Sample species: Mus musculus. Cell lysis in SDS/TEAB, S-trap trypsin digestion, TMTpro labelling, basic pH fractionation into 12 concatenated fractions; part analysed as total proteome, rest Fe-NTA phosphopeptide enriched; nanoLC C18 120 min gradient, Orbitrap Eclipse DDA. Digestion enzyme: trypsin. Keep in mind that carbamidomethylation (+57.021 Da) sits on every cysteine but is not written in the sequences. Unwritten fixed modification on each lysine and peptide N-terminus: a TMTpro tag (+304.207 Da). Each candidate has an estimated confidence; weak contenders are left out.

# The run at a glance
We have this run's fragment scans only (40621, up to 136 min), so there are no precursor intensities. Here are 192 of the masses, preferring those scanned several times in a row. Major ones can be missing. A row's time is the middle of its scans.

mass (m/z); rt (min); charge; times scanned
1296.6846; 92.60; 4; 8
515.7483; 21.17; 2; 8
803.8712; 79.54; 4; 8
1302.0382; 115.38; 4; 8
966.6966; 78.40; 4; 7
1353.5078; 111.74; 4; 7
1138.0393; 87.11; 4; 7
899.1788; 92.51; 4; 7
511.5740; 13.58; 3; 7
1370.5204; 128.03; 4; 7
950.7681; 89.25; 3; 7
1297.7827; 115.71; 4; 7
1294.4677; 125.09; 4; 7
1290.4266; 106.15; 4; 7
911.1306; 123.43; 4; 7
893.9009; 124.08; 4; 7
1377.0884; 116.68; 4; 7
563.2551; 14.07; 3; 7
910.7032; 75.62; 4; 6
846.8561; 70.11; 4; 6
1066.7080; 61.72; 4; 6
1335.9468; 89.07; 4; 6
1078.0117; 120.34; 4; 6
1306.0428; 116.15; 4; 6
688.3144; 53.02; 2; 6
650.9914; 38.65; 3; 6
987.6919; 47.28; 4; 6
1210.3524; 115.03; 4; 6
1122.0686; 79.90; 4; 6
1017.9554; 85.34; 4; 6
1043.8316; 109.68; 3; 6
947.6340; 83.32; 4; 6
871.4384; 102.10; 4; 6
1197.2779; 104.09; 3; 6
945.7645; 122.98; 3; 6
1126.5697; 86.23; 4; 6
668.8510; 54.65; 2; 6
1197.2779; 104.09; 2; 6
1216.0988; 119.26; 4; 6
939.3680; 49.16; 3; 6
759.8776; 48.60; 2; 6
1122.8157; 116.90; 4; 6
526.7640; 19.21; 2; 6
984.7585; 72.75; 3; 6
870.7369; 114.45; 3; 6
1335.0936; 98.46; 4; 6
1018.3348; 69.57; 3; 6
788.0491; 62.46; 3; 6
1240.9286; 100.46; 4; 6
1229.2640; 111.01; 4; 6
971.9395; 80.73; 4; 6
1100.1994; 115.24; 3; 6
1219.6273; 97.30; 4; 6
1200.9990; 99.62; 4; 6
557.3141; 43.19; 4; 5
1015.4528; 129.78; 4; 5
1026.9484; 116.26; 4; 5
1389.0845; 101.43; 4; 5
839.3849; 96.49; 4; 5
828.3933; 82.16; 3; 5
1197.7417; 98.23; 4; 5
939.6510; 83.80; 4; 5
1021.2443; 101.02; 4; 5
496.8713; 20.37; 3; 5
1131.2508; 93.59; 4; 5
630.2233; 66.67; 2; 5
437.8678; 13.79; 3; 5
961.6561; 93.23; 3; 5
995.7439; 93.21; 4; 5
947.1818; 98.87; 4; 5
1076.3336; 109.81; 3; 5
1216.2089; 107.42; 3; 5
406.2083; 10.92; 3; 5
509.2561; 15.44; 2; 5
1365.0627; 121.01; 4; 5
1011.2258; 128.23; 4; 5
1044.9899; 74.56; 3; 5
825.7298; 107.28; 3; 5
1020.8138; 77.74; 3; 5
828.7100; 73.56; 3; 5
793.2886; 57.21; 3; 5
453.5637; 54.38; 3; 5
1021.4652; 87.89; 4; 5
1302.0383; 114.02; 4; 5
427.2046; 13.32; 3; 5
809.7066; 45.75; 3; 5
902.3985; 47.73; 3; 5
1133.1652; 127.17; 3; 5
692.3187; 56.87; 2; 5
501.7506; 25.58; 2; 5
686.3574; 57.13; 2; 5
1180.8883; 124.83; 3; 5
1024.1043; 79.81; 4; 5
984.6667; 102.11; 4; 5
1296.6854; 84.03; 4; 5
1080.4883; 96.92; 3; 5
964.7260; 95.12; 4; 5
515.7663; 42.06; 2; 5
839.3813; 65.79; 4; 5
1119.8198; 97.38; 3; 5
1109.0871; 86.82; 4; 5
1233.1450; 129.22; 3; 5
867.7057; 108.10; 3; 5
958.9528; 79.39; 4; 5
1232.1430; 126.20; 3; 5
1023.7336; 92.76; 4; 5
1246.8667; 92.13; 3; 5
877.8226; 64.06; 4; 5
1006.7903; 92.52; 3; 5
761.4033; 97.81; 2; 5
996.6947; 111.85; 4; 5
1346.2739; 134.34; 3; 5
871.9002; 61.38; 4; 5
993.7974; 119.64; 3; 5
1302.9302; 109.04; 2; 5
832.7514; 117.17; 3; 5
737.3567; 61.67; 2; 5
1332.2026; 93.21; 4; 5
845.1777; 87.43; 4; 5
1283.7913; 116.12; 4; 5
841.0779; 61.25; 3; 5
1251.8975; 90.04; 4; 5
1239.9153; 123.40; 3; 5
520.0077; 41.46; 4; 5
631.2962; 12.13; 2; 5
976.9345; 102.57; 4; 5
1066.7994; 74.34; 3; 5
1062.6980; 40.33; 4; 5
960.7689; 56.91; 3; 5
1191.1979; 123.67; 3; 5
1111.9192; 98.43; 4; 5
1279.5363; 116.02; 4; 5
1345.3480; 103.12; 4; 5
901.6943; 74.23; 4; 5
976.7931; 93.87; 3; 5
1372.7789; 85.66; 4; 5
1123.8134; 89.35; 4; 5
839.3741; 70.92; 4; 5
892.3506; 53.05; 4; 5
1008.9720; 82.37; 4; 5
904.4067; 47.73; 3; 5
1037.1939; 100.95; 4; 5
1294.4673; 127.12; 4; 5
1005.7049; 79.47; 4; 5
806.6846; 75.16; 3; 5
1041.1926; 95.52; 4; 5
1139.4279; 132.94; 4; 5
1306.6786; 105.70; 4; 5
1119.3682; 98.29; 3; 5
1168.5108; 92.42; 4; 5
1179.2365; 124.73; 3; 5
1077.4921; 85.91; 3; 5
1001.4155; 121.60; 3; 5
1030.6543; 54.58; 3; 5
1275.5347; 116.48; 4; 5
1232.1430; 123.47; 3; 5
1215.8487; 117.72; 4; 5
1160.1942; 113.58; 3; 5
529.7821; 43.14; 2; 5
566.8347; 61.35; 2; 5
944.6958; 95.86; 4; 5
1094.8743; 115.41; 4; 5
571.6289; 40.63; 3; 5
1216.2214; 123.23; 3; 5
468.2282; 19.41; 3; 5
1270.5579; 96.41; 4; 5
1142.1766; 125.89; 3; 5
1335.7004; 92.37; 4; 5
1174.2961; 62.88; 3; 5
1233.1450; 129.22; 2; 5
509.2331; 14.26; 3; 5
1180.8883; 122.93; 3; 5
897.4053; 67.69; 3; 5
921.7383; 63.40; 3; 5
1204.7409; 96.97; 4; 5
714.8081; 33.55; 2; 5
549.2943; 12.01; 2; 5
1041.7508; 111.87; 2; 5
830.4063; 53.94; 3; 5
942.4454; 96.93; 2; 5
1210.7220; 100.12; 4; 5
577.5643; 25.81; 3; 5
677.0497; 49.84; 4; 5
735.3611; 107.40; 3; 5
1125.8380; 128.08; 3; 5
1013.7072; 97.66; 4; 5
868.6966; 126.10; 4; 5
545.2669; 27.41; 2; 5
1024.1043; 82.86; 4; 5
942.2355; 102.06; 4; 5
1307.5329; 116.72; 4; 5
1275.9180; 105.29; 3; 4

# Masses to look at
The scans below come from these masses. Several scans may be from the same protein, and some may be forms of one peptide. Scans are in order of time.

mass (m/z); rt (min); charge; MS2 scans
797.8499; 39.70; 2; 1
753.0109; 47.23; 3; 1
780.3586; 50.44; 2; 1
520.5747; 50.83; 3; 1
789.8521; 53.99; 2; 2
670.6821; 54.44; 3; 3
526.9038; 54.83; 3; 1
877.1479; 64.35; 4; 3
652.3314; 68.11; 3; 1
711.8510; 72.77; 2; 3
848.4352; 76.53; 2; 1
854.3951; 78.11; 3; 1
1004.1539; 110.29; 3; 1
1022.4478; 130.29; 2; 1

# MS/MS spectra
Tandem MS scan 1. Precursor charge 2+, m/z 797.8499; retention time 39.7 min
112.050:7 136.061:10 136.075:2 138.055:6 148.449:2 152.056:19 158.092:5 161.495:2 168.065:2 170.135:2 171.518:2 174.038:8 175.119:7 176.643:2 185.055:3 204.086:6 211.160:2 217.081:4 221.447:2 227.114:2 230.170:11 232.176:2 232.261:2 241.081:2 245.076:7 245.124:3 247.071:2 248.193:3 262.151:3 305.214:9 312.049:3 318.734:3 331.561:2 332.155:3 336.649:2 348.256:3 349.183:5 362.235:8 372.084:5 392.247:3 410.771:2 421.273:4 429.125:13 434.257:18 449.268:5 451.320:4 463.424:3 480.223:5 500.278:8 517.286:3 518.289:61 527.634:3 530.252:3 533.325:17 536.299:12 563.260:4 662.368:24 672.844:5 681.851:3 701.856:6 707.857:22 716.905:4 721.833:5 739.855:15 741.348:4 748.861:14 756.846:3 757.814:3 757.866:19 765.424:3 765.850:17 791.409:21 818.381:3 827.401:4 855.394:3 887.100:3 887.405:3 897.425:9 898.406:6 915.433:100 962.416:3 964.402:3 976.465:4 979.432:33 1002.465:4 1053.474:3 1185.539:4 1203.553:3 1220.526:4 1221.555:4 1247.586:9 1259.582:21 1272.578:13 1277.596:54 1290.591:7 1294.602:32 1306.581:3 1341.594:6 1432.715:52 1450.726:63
Interpretation: GSS(+79.97)PPSAM(+15.99)MSSR
Probability: 0.95
Source protein: Nuclear receptor coactivator 3 (Ncoa3, O09000)
Annotation:
mz,ion
158.092,y1-NH3
175.119,y1
245.124,y2-NH3
262.151,y2
305.214,intact tag
332.155,y3-NH3
349.183,y3
362.235,b1
421.273,a2
449.268,b2
480.223,y4
518.289,b3-H3PO4
563.260,y5-CH4SO
748.861,prec-H3PO4(2+)
765.850,prec-CH4SO(2+)
818.381,y8-CH4SO
915.433,y9-CH4SO
979.432,y9

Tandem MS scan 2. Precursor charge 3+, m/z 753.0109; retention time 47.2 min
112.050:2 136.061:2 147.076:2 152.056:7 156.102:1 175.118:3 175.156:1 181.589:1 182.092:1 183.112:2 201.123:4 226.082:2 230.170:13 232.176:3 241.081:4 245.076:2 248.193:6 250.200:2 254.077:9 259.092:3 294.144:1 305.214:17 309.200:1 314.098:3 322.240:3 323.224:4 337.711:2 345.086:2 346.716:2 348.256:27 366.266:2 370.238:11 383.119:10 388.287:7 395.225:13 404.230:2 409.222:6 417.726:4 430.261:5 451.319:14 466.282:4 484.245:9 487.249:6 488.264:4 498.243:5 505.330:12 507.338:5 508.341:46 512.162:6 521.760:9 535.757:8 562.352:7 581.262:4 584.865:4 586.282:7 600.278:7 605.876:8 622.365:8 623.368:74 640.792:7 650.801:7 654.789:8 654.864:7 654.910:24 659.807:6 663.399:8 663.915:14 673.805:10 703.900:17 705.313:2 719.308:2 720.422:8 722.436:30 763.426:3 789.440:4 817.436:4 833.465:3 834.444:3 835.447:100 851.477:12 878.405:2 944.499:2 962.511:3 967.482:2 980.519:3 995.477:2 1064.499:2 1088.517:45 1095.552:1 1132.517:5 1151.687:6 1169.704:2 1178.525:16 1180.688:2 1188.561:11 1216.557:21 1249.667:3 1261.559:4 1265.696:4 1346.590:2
Interpretation: no confident match

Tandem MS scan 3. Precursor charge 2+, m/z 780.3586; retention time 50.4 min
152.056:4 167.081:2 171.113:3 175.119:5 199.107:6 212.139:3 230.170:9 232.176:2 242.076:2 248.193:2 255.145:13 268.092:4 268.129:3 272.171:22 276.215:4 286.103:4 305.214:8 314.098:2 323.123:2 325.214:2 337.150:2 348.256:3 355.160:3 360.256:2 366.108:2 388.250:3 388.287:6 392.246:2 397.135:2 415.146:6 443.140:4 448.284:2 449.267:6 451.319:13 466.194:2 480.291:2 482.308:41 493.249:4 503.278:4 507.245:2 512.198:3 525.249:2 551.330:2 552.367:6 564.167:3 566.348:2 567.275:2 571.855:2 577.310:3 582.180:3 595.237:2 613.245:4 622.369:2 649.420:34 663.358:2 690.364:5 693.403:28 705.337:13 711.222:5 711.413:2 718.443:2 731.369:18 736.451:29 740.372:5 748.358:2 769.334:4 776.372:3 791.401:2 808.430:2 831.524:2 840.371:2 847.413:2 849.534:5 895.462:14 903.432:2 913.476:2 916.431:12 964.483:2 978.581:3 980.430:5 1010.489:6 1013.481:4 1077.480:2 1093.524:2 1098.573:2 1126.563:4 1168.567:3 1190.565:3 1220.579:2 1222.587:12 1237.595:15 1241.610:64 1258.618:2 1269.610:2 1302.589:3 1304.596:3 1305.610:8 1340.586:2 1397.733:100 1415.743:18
Interpretation: M(+15.99)DSDAAS(+79.97)PLPR
Probability: 0.99
Source protein: Pleckstrin homology-like domain family B member 1 (Phldb1, Q6PDH0)
Annotation:
mz,ion
175.119,y1
255.145,y2-NH3
272.171,y2
305.214,intact tag
482.308,y4
503.278,b2-CH4SO
551.330,y5-H3PO4
567.275,b2
622.369,y6-H3PO4
693.403,y7-H3PO4
705.337,b4-CH4SO
731.369,prec-H3PO4(2+)
748.358,prec-CH4SO(2+)
769.334,b4
776.372,b5-CH4SO
808.430,y8-H3PO4
840.371,b5
847.413,b6-CH4SO
895.462,y9-H3PO4
980.430,b7-H3PO4
1010.489,y10-H3PO4
1077.480,b8-H3PO4
1190.565,b9-H3PO4

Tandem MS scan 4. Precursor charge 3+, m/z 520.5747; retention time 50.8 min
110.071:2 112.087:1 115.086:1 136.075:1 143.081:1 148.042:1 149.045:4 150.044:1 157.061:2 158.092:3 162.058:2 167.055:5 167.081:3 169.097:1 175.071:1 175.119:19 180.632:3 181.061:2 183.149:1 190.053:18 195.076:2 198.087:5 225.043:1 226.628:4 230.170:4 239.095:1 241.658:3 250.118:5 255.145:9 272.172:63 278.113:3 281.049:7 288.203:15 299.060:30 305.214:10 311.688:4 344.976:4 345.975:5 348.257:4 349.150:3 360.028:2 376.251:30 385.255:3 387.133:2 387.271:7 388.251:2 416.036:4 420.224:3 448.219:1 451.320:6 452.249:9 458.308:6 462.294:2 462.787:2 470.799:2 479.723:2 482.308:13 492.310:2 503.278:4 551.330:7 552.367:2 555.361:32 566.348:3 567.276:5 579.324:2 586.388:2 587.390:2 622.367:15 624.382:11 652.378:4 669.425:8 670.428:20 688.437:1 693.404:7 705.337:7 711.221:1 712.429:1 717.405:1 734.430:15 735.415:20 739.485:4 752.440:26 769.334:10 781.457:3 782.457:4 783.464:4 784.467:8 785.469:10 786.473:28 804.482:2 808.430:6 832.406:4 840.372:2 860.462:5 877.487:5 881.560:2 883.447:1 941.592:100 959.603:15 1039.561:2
Same neutral mass as scan 3, in a different charge state and at about the same time. Recurring here: that scan's b2, b4, b5, y1, y2 and y4.
Interpretation: M(+15.99)DSDAAS(+79.97)PLPR
Probability: 0.99
Source protein: Pleckstrin homology-like domain family B member 1 (Phldb1, Q6PDH0)
Annotation:
mz,ion
112.087,R-NH3 immonium
158.092,y1-NH3
175.119,y1
241.658,y4(2+)
255.145,y2-NH3
272.172,y2
305.214,intact tag
311.688,y6-H3PO4(2+)
385.255,y3
452.249,b1
482.308,y4
503.278,b2-CH4SO
551.330,y5-H3PO4
567.276,b2
622.367,y6-H3PO4
693.404,y7-H3PO4
705.337,b4-CH4SO
769.334,b4
808.430,y8-H3PO4
840.372,b5

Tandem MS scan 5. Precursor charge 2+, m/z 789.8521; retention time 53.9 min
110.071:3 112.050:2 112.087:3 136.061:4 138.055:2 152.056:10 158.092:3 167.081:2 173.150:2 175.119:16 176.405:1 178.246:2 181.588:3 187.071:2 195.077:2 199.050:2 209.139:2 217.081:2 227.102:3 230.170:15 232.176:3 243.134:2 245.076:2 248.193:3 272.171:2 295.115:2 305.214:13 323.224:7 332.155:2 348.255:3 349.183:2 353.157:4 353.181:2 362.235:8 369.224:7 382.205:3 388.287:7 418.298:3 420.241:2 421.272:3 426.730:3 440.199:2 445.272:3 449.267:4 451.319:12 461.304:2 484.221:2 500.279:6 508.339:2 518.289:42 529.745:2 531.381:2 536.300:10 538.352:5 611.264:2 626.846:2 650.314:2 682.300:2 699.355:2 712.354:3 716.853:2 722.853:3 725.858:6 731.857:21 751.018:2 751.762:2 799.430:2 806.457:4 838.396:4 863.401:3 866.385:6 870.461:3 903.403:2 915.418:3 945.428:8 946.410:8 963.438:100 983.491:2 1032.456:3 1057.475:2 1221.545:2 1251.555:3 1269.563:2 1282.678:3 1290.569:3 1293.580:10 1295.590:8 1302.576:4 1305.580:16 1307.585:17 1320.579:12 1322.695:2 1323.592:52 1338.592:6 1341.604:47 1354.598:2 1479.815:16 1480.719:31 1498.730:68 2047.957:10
Compared with scan 1, this peptide measures about 16.00 Da lighter. Shared peaks include that scan's b1, b2, y1 and y3. Shifted by that mass: scan 1's y9 to 963.438.
Interpretation: GSS(+79.97)PPSAMMSSR
Probability: 0.99
Source protein: Nuclear receptor coactivator 3 (Ncoa3, O09000)
Annotation:
mz,ion
112.087,R-NH3 immonium
158.092,y1-NH3
175.119,y1
305.214,intact tag
332.155,y3-NH3
349.183,y3
353.181,int PPSA
362.235,b1
421.272,a2
449.267,b2
484.221,int PPSAM
518.289,b3-H3PO4
611.264,y5
682.300,y6
799.430,b6-H3PO4
866.385,y8
870.461,b7-H3PO4
945.428,y9-H2O
946.410,y9-NH3
963.438,y9
1032.456,y10-H3PO4

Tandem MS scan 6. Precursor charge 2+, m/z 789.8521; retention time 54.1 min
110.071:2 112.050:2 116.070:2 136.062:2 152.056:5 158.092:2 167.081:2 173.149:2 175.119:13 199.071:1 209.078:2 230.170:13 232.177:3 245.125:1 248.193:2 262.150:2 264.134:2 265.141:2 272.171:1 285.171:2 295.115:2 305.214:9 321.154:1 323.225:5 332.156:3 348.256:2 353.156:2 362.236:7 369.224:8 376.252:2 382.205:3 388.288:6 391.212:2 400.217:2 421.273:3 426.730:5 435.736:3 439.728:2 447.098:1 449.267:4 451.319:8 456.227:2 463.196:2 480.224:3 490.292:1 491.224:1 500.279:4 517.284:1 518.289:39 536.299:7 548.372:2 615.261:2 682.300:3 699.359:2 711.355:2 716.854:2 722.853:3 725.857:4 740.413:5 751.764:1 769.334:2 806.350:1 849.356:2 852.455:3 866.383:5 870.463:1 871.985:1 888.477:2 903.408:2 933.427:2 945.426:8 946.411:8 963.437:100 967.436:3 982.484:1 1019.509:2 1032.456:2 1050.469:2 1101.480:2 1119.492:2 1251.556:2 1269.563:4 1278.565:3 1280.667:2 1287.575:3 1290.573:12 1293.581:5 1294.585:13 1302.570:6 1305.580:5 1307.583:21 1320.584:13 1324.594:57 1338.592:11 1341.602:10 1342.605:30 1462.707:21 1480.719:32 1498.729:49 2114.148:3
The same precursor as scan 5 and at about the same time. Shared peaks include scan 5's b1, b2, y1, y6, y8 and y9.
Interpretation: GSS(+79.97)PPSAMMSSR
Probability: 0.98
Source protein: Nuclear receptor coactivator 3 (Ncoa3, O09000)
Annotation:
mz,ion
158.092,y1-NH3
175.119,y1
245.125,y2-NH3
262.150,y2
305.214,intact tag
332.156,y3-NH3
362.236,b1
421.273,a2
449.267,b2
463.196,y4-NH3
480.224,y4
518.289,b3-H3PO4
615.261,int PPSAMM
682.300,y6
769.334,y7
849.356,y8-NH3
866.383,y8
870.463,b7-H3PO4
945.426,y9-H2O
946.411,y9-NH3
963.437,y9
1032.456,y10-H3PO4
1119.492,y11-H3PO4

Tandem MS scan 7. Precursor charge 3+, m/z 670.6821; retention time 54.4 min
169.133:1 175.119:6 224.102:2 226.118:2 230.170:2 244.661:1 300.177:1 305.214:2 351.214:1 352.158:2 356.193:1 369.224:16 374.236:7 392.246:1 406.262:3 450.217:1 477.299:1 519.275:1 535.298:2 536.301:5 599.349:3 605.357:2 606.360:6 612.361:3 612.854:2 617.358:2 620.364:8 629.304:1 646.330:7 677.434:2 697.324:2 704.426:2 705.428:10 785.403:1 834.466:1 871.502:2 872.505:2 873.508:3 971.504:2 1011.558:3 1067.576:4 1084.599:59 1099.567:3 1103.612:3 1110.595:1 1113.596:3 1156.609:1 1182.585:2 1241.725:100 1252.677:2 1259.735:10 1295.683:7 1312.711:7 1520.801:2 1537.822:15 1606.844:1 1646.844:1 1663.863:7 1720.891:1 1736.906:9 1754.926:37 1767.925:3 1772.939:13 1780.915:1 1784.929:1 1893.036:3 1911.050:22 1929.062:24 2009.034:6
Interpretation: S(+79.97)PQPVQSVRPPYNR selected as M+1
Probability: 0.90
Source protein: Nuclear receptor coactivator 3 (Ncoa3, O09000)
Annotation:
mz,ion
175.119,y1
305.214,intact tag
599.349,b3-H3PO4
629.304,y5-NH3
646.330,y5
697.324,b3
785.403,y6-NH3
971.504,y8-NH3
1099.567,y9-NH3
1295.683,y11-NH3
1312.711,y11
1520.801,y13-NH3
1537.822,y13
2009.034,prec

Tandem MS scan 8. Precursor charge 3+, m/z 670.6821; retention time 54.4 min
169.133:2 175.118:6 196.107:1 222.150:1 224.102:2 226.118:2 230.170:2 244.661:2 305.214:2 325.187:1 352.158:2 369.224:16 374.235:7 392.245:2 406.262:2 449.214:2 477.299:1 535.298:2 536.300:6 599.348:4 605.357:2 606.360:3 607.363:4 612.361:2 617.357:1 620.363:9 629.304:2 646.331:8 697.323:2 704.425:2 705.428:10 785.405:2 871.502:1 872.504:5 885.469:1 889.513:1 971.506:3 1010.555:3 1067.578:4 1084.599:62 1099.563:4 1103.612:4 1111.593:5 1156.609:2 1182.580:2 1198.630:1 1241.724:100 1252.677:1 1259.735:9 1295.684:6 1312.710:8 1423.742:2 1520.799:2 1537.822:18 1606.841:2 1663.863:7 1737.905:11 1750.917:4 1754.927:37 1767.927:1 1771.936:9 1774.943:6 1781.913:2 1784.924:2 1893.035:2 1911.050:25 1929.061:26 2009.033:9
Interpretation: S(+79.97)PQPVQSVRPPYNR selected as M+1
Probability: 0.90
Source protein: Nuclear receptor coactivator 3 (Ncoa3, O09000)
Annotation:
mz,ion
175.118,y1
305.214,intact tag
599.348,b3-H3PO4
629.304,y5-NH3
646.331,y5
697.323,b3
785.405,y6-NH3
971.506,y8-NH3
1010.555,b7-H3PO4
1099.563,y9-NH3
1198.630,y10-NH3
1295.684,y11-NH3
1312.710,y11
1423.742,y12-NH3
1520.799,y13-NH3
1537.822,y13
2009.033,prec

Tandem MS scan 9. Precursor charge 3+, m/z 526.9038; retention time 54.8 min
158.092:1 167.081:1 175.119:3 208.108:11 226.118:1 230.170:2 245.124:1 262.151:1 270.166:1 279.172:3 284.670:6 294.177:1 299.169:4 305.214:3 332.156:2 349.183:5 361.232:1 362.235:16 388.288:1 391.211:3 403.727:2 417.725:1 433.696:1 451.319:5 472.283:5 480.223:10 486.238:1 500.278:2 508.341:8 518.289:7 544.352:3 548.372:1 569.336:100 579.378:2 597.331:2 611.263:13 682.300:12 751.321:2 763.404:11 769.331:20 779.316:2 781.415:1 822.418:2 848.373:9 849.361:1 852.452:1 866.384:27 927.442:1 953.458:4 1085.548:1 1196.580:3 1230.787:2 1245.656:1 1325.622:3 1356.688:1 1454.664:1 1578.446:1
Same neutral mass as scan 5, in a different charge state. Recurring here: scan 5's b1, y1, y3, y5, y6 and y8.
Interpretation: GSS(+79.97)PPSAMMSSR
Probability: 0.85
Next best: GS(+79.97)SPPSAMMSSR (prob. 0.15)
Source protein: Nuclear receptor coactivator 3 (Ncoa3, O09000)
Annotation (top candidate):
mz,ion
158.092,y1-NH3
175.119,y1
245.124,y2-NH3
262.151,y2
305.214,intact tag
332.156,y3-NH3
349.183,y3
362.235,b1
433.696,y8(2+)
480.223,y4
518.289,b3-H3PO4
611.263,y5
682.300,y6
751.321,y7-H2O
769.331,y7
848.373,y8-H2O
849.361,y8-NH3
866.384,y8

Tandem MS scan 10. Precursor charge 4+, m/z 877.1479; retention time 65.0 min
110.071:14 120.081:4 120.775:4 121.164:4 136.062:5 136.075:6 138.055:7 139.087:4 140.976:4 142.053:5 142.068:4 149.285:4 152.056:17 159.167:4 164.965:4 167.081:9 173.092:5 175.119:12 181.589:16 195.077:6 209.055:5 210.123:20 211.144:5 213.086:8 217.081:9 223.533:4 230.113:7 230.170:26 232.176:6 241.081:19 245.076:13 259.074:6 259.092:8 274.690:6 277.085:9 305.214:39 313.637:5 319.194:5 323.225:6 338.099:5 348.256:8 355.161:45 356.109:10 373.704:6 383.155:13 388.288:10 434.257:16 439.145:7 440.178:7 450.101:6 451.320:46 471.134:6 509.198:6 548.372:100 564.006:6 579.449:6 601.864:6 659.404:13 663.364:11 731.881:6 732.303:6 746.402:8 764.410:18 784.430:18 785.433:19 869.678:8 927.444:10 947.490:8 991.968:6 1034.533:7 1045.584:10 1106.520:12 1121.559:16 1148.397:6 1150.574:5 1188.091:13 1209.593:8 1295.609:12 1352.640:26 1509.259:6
Interpretation: ETQTPLATHQS(+79.97)EEDEEDEEM(+15.99)VEPK
Probability: 0.50
Next best: ETQTPLAT(+79.97)HQSEEDEEDEEM(+15.99)VEPK (prob. 0.35)
Source protein: Cytoplasmic dynein 1 intermediate chain 1 (Dync1i1, O88485)
Annotation (top candidate):
mz,ion
110.071,H immonium
274.690,y2(2+)
305.214,intact tag
434.257,b1
451.320,y1
548.372,y2
659.404,y3-H2O
663.364,b3
746.402,b4-H2O
764.410,b4
927.444,b14-H3PO4(2+)
991.968,b15-H3PO4(2+)
1045.584,b7

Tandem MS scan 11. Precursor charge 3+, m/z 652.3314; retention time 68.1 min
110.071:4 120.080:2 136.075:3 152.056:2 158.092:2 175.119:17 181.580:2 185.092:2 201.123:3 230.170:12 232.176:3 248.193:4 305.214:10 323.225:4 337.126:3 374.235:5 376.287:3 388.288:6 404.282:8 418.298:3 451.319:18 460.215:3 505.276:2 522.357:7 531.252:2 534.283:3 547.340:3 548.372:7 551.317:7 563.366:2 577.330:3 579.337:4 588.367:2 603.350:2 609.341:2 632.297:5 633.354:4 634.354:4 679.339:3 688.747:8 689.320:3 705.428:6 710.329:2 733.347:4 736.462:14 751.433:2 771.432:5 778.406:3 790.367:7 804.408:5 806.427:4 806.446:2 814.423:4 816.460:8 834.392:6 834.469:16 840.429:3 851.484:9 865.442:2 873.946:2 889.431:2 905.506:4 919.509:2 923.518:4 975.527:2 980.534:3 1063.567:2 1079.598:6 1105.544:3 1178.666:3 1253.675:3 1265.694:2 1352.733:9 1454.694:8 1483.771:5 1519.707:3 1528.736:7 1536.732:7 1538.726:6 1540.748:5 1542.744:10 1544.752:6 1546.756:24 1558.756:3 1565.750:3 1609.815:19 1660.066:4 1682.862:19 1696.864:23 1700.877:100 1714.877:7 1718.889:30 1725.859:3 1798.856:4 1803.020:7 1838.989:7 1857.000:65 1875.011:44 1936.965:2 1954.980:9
Interpretation: S(+79.97)MSSVVEDKER
Probability: 0.98
Source protein: Krev interaction trapped protein 1 (Krit1, Q6S5J6)
Annotation:
mz,ion
158.092,y1-NH3
175.119,y1
305.214,intact tag
505.276,b2-H3PO4
633.354,y8(2+)
679.339,b4-H3PO4
736.462,y3
778.406,b5-H3PO4
834.469,y4-NH3
851.484,y4
980.534,y5
1079.598,y6
1178.666,y7
1265.694,y8
1352.733,y9
1483.771,y10
1954.980,prec

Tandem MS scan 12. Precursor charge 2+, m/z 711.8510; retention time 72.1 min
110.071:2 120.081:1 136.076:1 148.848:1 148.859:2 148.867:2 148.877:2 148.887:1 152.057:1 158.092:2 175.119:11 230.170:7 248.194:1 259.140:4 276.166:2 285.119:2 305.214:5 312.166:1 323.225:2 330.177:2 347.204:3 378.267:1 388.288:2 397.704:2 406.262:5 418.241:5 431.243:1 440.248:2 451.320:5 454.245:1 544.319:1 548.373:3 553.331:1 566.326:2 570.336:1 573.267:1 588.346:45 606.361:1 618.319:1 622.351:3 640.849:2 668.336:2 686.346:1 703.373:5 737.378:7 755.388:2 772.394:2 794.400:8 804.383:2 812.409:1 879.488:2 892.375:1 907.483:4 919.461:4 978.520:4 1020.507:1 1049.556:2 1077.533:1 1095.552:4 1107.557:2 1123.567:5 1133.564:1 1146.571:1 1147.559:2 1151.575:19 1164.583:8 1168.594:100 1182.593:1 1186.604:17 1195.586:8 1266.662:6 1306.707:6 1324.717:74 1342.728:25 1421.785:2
Interpretation: TFS(+79.97)DGLAATR
Probability: 0.99
Source protein: Pleckstrin homology-like domain family B member 1 (Phldb1, Q6PDH0)
Annotation:
mz,ion
120.081,F immonium
158.092,y1-NH3
175.119,y1
259.140,y2-NH3
276.166,y2
305.214,intact tag
330.177,y3-NH3
347.204,y3
378.267,a1
406.262,b1
418.241,y4
553.331,b2
570.336,y6-H2O
588.346,y6
622.351,b3-H3PO4
686.346,y7-NH3
703.373,y7
737.378,b4-H3PO4
772.394,y8-H3PO4
794.400,b5-H3PO4
892.375,b5
907.483,b6-H3PO4
919.461,y9-H3PO4
978.520,b7-H3PO4
1049.556,b8-H3PO4

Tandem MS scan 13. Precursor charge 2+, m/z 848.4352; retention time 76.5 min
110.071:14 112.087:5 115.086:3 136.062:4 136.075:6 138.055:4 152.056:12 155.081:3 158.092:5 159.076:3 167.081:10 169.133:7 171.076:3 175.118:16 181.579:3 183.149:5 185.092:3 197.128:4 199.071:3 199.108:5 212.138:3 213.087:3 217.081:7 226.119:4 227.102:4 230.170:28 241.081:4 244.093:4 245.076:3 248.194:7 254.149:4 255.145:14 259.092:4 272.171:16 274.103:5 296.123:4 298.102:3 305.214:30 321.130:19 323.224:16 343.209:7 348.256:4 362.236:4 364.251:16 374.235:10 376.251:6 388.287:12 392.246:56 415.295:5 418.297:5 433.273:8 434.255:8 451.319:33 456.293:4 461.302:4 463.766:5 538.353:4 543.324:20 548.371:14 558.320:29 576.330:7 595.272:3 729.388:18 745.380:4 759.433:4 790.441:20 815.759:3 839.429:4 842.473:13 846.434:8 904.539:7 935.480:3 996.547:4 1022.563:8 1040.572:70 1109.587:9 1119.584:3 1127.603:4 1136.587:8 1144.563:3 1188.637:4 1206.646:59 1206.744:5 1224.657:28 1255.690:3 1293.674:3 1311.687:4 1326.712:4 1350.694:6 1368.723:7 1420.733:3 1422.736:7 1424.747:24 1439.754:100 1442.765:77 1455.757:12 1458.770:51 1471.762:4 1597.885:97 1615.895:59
Interpretation: SPS(+79.97)PTLGESLAPR
Probability: 0.85
Next best: S(+79.97)PSPTLGESLAPR (prob. 0.10)
Source protein: Pleckstrin homology-like domain family B member 1 (Phldb1, Q6PDH0)
Annotation (top candidate):
mz,ion
112.087,R-NH3 immonium
158.092,y1-NH3
175.118,y1
255.145,y2-NH3
272.171,y2
274.103,int GES
305.214,intact tag
343.209,y3
364.251,a1
392.246,b1
456.293,y4
461.302,a2
543.324,y5
558.320,b3-H3PO4
729.388,y7
839.429,prec-H2O(2+)
842.473,y8
1022.563,y10-H2O
1040.572,y10
1109.587,y11-H3PO4
1206.646,y12-H3PO4
1255.690,b10-H3PO4
1326.712,b11-H3PO4

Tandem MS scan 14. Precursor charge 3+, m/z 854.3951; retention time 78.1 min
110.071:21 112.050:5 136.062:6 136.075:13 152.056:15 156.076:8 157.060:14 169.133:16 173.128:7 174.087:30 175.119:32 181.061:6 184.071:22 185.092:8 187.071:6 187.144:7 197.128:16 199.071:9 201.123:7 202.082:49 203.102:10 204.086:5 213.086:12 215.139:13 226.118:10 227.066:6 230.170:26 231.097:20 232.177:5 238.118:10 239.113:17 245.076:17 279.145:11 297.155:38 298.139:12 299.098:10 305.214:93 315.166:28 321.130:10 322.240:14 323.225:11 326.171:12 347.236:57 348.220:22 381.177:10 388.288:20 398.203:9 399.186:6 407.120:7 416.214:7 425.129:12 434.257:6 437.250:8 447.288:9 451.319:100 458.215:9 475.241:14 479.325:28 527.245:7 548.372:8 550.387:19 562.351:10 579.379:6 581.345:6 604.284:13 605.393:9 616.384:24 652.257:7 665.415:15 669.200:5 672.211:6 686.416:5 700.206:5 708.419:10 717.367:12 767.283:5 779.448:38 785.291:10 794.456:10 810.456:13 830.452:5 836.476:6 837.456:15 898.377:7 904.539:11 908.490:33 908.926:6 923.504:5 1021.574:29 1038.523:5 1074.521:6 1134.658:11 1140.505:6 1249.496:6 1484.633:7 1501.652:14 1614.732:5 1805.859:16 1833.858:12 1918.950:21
Interpretation: NS(+79.97)ITEISDNEDELLEYHR
Probability: 0.45
Next best: NSIT(+79.97)EISDNEDELLEYHR (prob. 0.30); NSITEIS(+79.97)DNEDELLEYHR (prob. 0.10)
Source protein: Pleckstrin homology-like domain family B member 1 (Phldb1, Q6PDH0)
Annotation (top candidate):
mz,ion
110.071,H immonium
136.075,Y immonium
175.119,y1
305.214,intact tag
458.215,y3-NH3
475.241,y3
604.284,y4
717.367,y5
830.452,y6
1074.521,y8
1501.652,y12-H2O
1614.732,y13-H2O

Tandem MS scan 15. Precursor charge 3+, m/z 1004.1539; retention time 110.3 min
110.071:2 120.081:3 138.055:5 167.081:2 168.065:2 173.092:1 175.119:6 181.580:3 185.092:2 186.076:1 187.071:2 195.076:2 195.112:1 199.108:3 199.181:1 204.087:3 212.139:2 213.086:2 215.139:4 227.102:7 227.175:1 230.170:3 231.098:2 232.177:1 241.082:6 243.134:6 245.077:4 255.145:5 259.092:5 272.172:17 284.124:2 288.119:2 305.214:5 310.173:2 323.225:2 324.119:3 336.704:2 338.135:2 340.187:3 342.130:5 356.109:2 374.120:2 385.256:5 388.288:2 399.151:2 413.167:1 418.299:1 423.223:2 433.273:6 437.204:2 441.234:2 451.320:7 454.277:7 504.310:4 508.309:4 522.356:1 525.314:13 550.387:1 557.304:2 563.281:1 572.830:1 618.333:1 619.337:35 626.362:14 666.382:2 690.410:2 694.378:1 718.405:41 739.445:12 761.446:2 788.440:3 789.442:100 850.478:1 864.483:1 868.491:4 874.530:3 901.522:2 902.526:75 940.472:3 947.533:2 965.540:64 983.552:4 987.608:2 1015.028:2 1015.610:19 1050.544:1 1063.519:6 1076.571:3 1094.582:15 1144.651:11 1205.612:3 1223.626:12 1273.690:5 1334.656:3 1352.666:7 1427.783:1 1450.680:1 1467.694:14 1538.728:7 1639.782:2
Interpretation: QADVALLEETADEEEPELTAS(+79.97)LPR
Probability: 0.99
Source protein: E3 ubiquitin-protein ligase TRIM32 (Trim32, Q8CH72)
Annotation:
mz,ion
173.092,int TA
175.119,y1
187.071,int AD
199.108,int EP-CO
199.181,int LL-CO
213.086,int ET-H2O
215.139,int LT
227.102,int EP
227.175,int LL
231.098,int ET
241.082,int EE-H2O
243.134,int LE
245.077,int DE
255.145,y2-NH3
259.092,int EE
272.172,y2
288.119,int TAD
305.214,intact tag
340.187,int PEL
356.109,int DEE-H2O
374.120,int DEE
385.256,y3
433.273,b1
441.234,int PELT
454.277,y4-H3PO4
504.310,b2
525.314,y5-H3PO4
619.337,b3
626.362,y6-H3PO4
690.410,a4
718.405,b4
739.445,y7-H3PO4
761.446,a5
789.442,b5
868.491,y8-H3PO4
874.530,a6
902.526,b6
965.540,y9-H3PO4
1015.610,b7
1063.519,y9
1094.582,y10-H3PO4
1144.651,b8
1223.626,y11-H3PO4
1273.690,b9
1352.666,y12-H3PO4
1467.694,y13-H3PO4
1538.728,y14-H3PO4
1639.782,y15-H3PO4

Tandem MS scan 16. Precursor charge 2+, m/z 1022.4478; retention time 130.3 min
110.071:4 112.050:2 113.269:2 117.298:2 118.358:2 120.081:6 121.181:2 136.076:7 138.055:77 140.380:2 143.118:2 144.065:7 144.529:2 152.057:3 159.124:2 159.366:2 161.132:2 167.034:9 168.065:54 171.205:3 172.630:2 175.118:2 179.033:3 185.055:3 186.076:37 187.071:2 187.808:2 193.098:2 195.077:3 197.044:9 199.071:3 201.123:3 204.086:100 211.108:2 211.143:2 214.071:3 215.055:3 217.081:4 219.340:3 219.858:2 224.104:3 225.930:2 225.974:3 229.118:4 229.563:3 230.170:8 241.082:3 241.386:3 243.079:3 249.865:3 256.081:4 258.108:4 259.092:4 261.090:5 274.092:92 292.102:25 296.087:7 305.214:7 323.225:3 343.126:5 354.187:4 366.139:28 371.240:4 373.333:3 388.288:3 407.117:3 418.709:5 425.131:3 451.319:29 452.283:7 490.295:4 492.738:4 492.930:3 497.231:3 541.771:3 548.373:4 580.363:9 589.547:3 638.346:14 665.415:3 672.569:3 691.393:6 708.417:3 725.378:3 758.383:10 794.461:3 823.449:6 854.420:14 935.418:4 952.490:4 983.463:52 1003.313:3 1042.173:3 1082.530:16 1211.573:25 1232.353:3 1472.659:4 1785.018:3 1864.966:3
Interpretation: unidentified

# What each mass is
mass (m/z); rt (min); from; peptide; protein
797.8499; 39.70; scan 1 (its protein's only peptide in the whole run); GSS(+79.97)PPSAM(+15.99)MSSR; Ncoa3 (rests on one peptide)
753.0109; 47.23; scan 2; unassigned; -
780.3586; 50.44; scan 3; M(+15.99)DSDAAS(+79.97)PLPR; Phldb1
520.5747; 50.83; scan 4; M(+15.99)DSDAAS(+79.97)PLPR; Phldb1
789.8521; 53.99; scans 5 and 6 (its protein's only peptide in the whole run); GSS(+79.97)PPSAMMSSR; Ncoa3 (rests on one peptide)
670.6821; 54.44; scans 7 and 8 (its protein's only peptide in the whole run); S(+79.97)PQPVQSVRPPYNR selected as M+1; Ncoa3 (rests on one peptide)
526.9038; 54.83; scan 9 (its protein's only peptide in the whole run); GSS(+79.97)PPSAMMSSR (site uncertain); Ncoa3 (rests on one peptide)
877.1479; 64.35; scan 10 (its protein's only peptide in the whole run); ETQTPLATHQS(+79.97)EEDEEDEEM(+15.99)VEPK (site uncertain); Dync1i1 (rests on one peptide)
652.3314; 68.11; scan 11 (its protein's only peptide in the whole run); S(+79.97)MSSVVEDKER; Krit1 (rests on one peptide)
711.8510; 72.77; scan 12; TFS(+79.97)DGLAATR; Phldb1
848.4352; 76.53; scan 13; SPS(+79.97)PTLGESLAPR (site uncertain); Phldb1
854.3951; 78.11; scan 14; NS(+79.97)ITEISDNEDELLEYHR (site uncertain); Phldb1
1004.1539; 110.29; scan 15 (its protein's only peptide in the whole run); QADVALLEETADEEEPELTAS(+79.97)LPR; Trim32 (rests on one peptide)
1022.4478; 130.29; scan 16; unassigned; -

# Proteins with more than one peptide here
- Scans 1, 5, 6, 7, 8 and 9: 2 peptides of Nuclear receptor coactivator 3 (Ncoa3, O09000). These scans cover residues 831-844 and 1302-1313 of its 1398 residues.
- Scans 3, 4, 12, 13 and 14: 4 peptides of Pleckstrin homology-like domain family B member 1 (Phldb1, Q6PDH0). These scans cover residues 429-438, 520-532, 579-596 and 970-980 of its 1371 residues.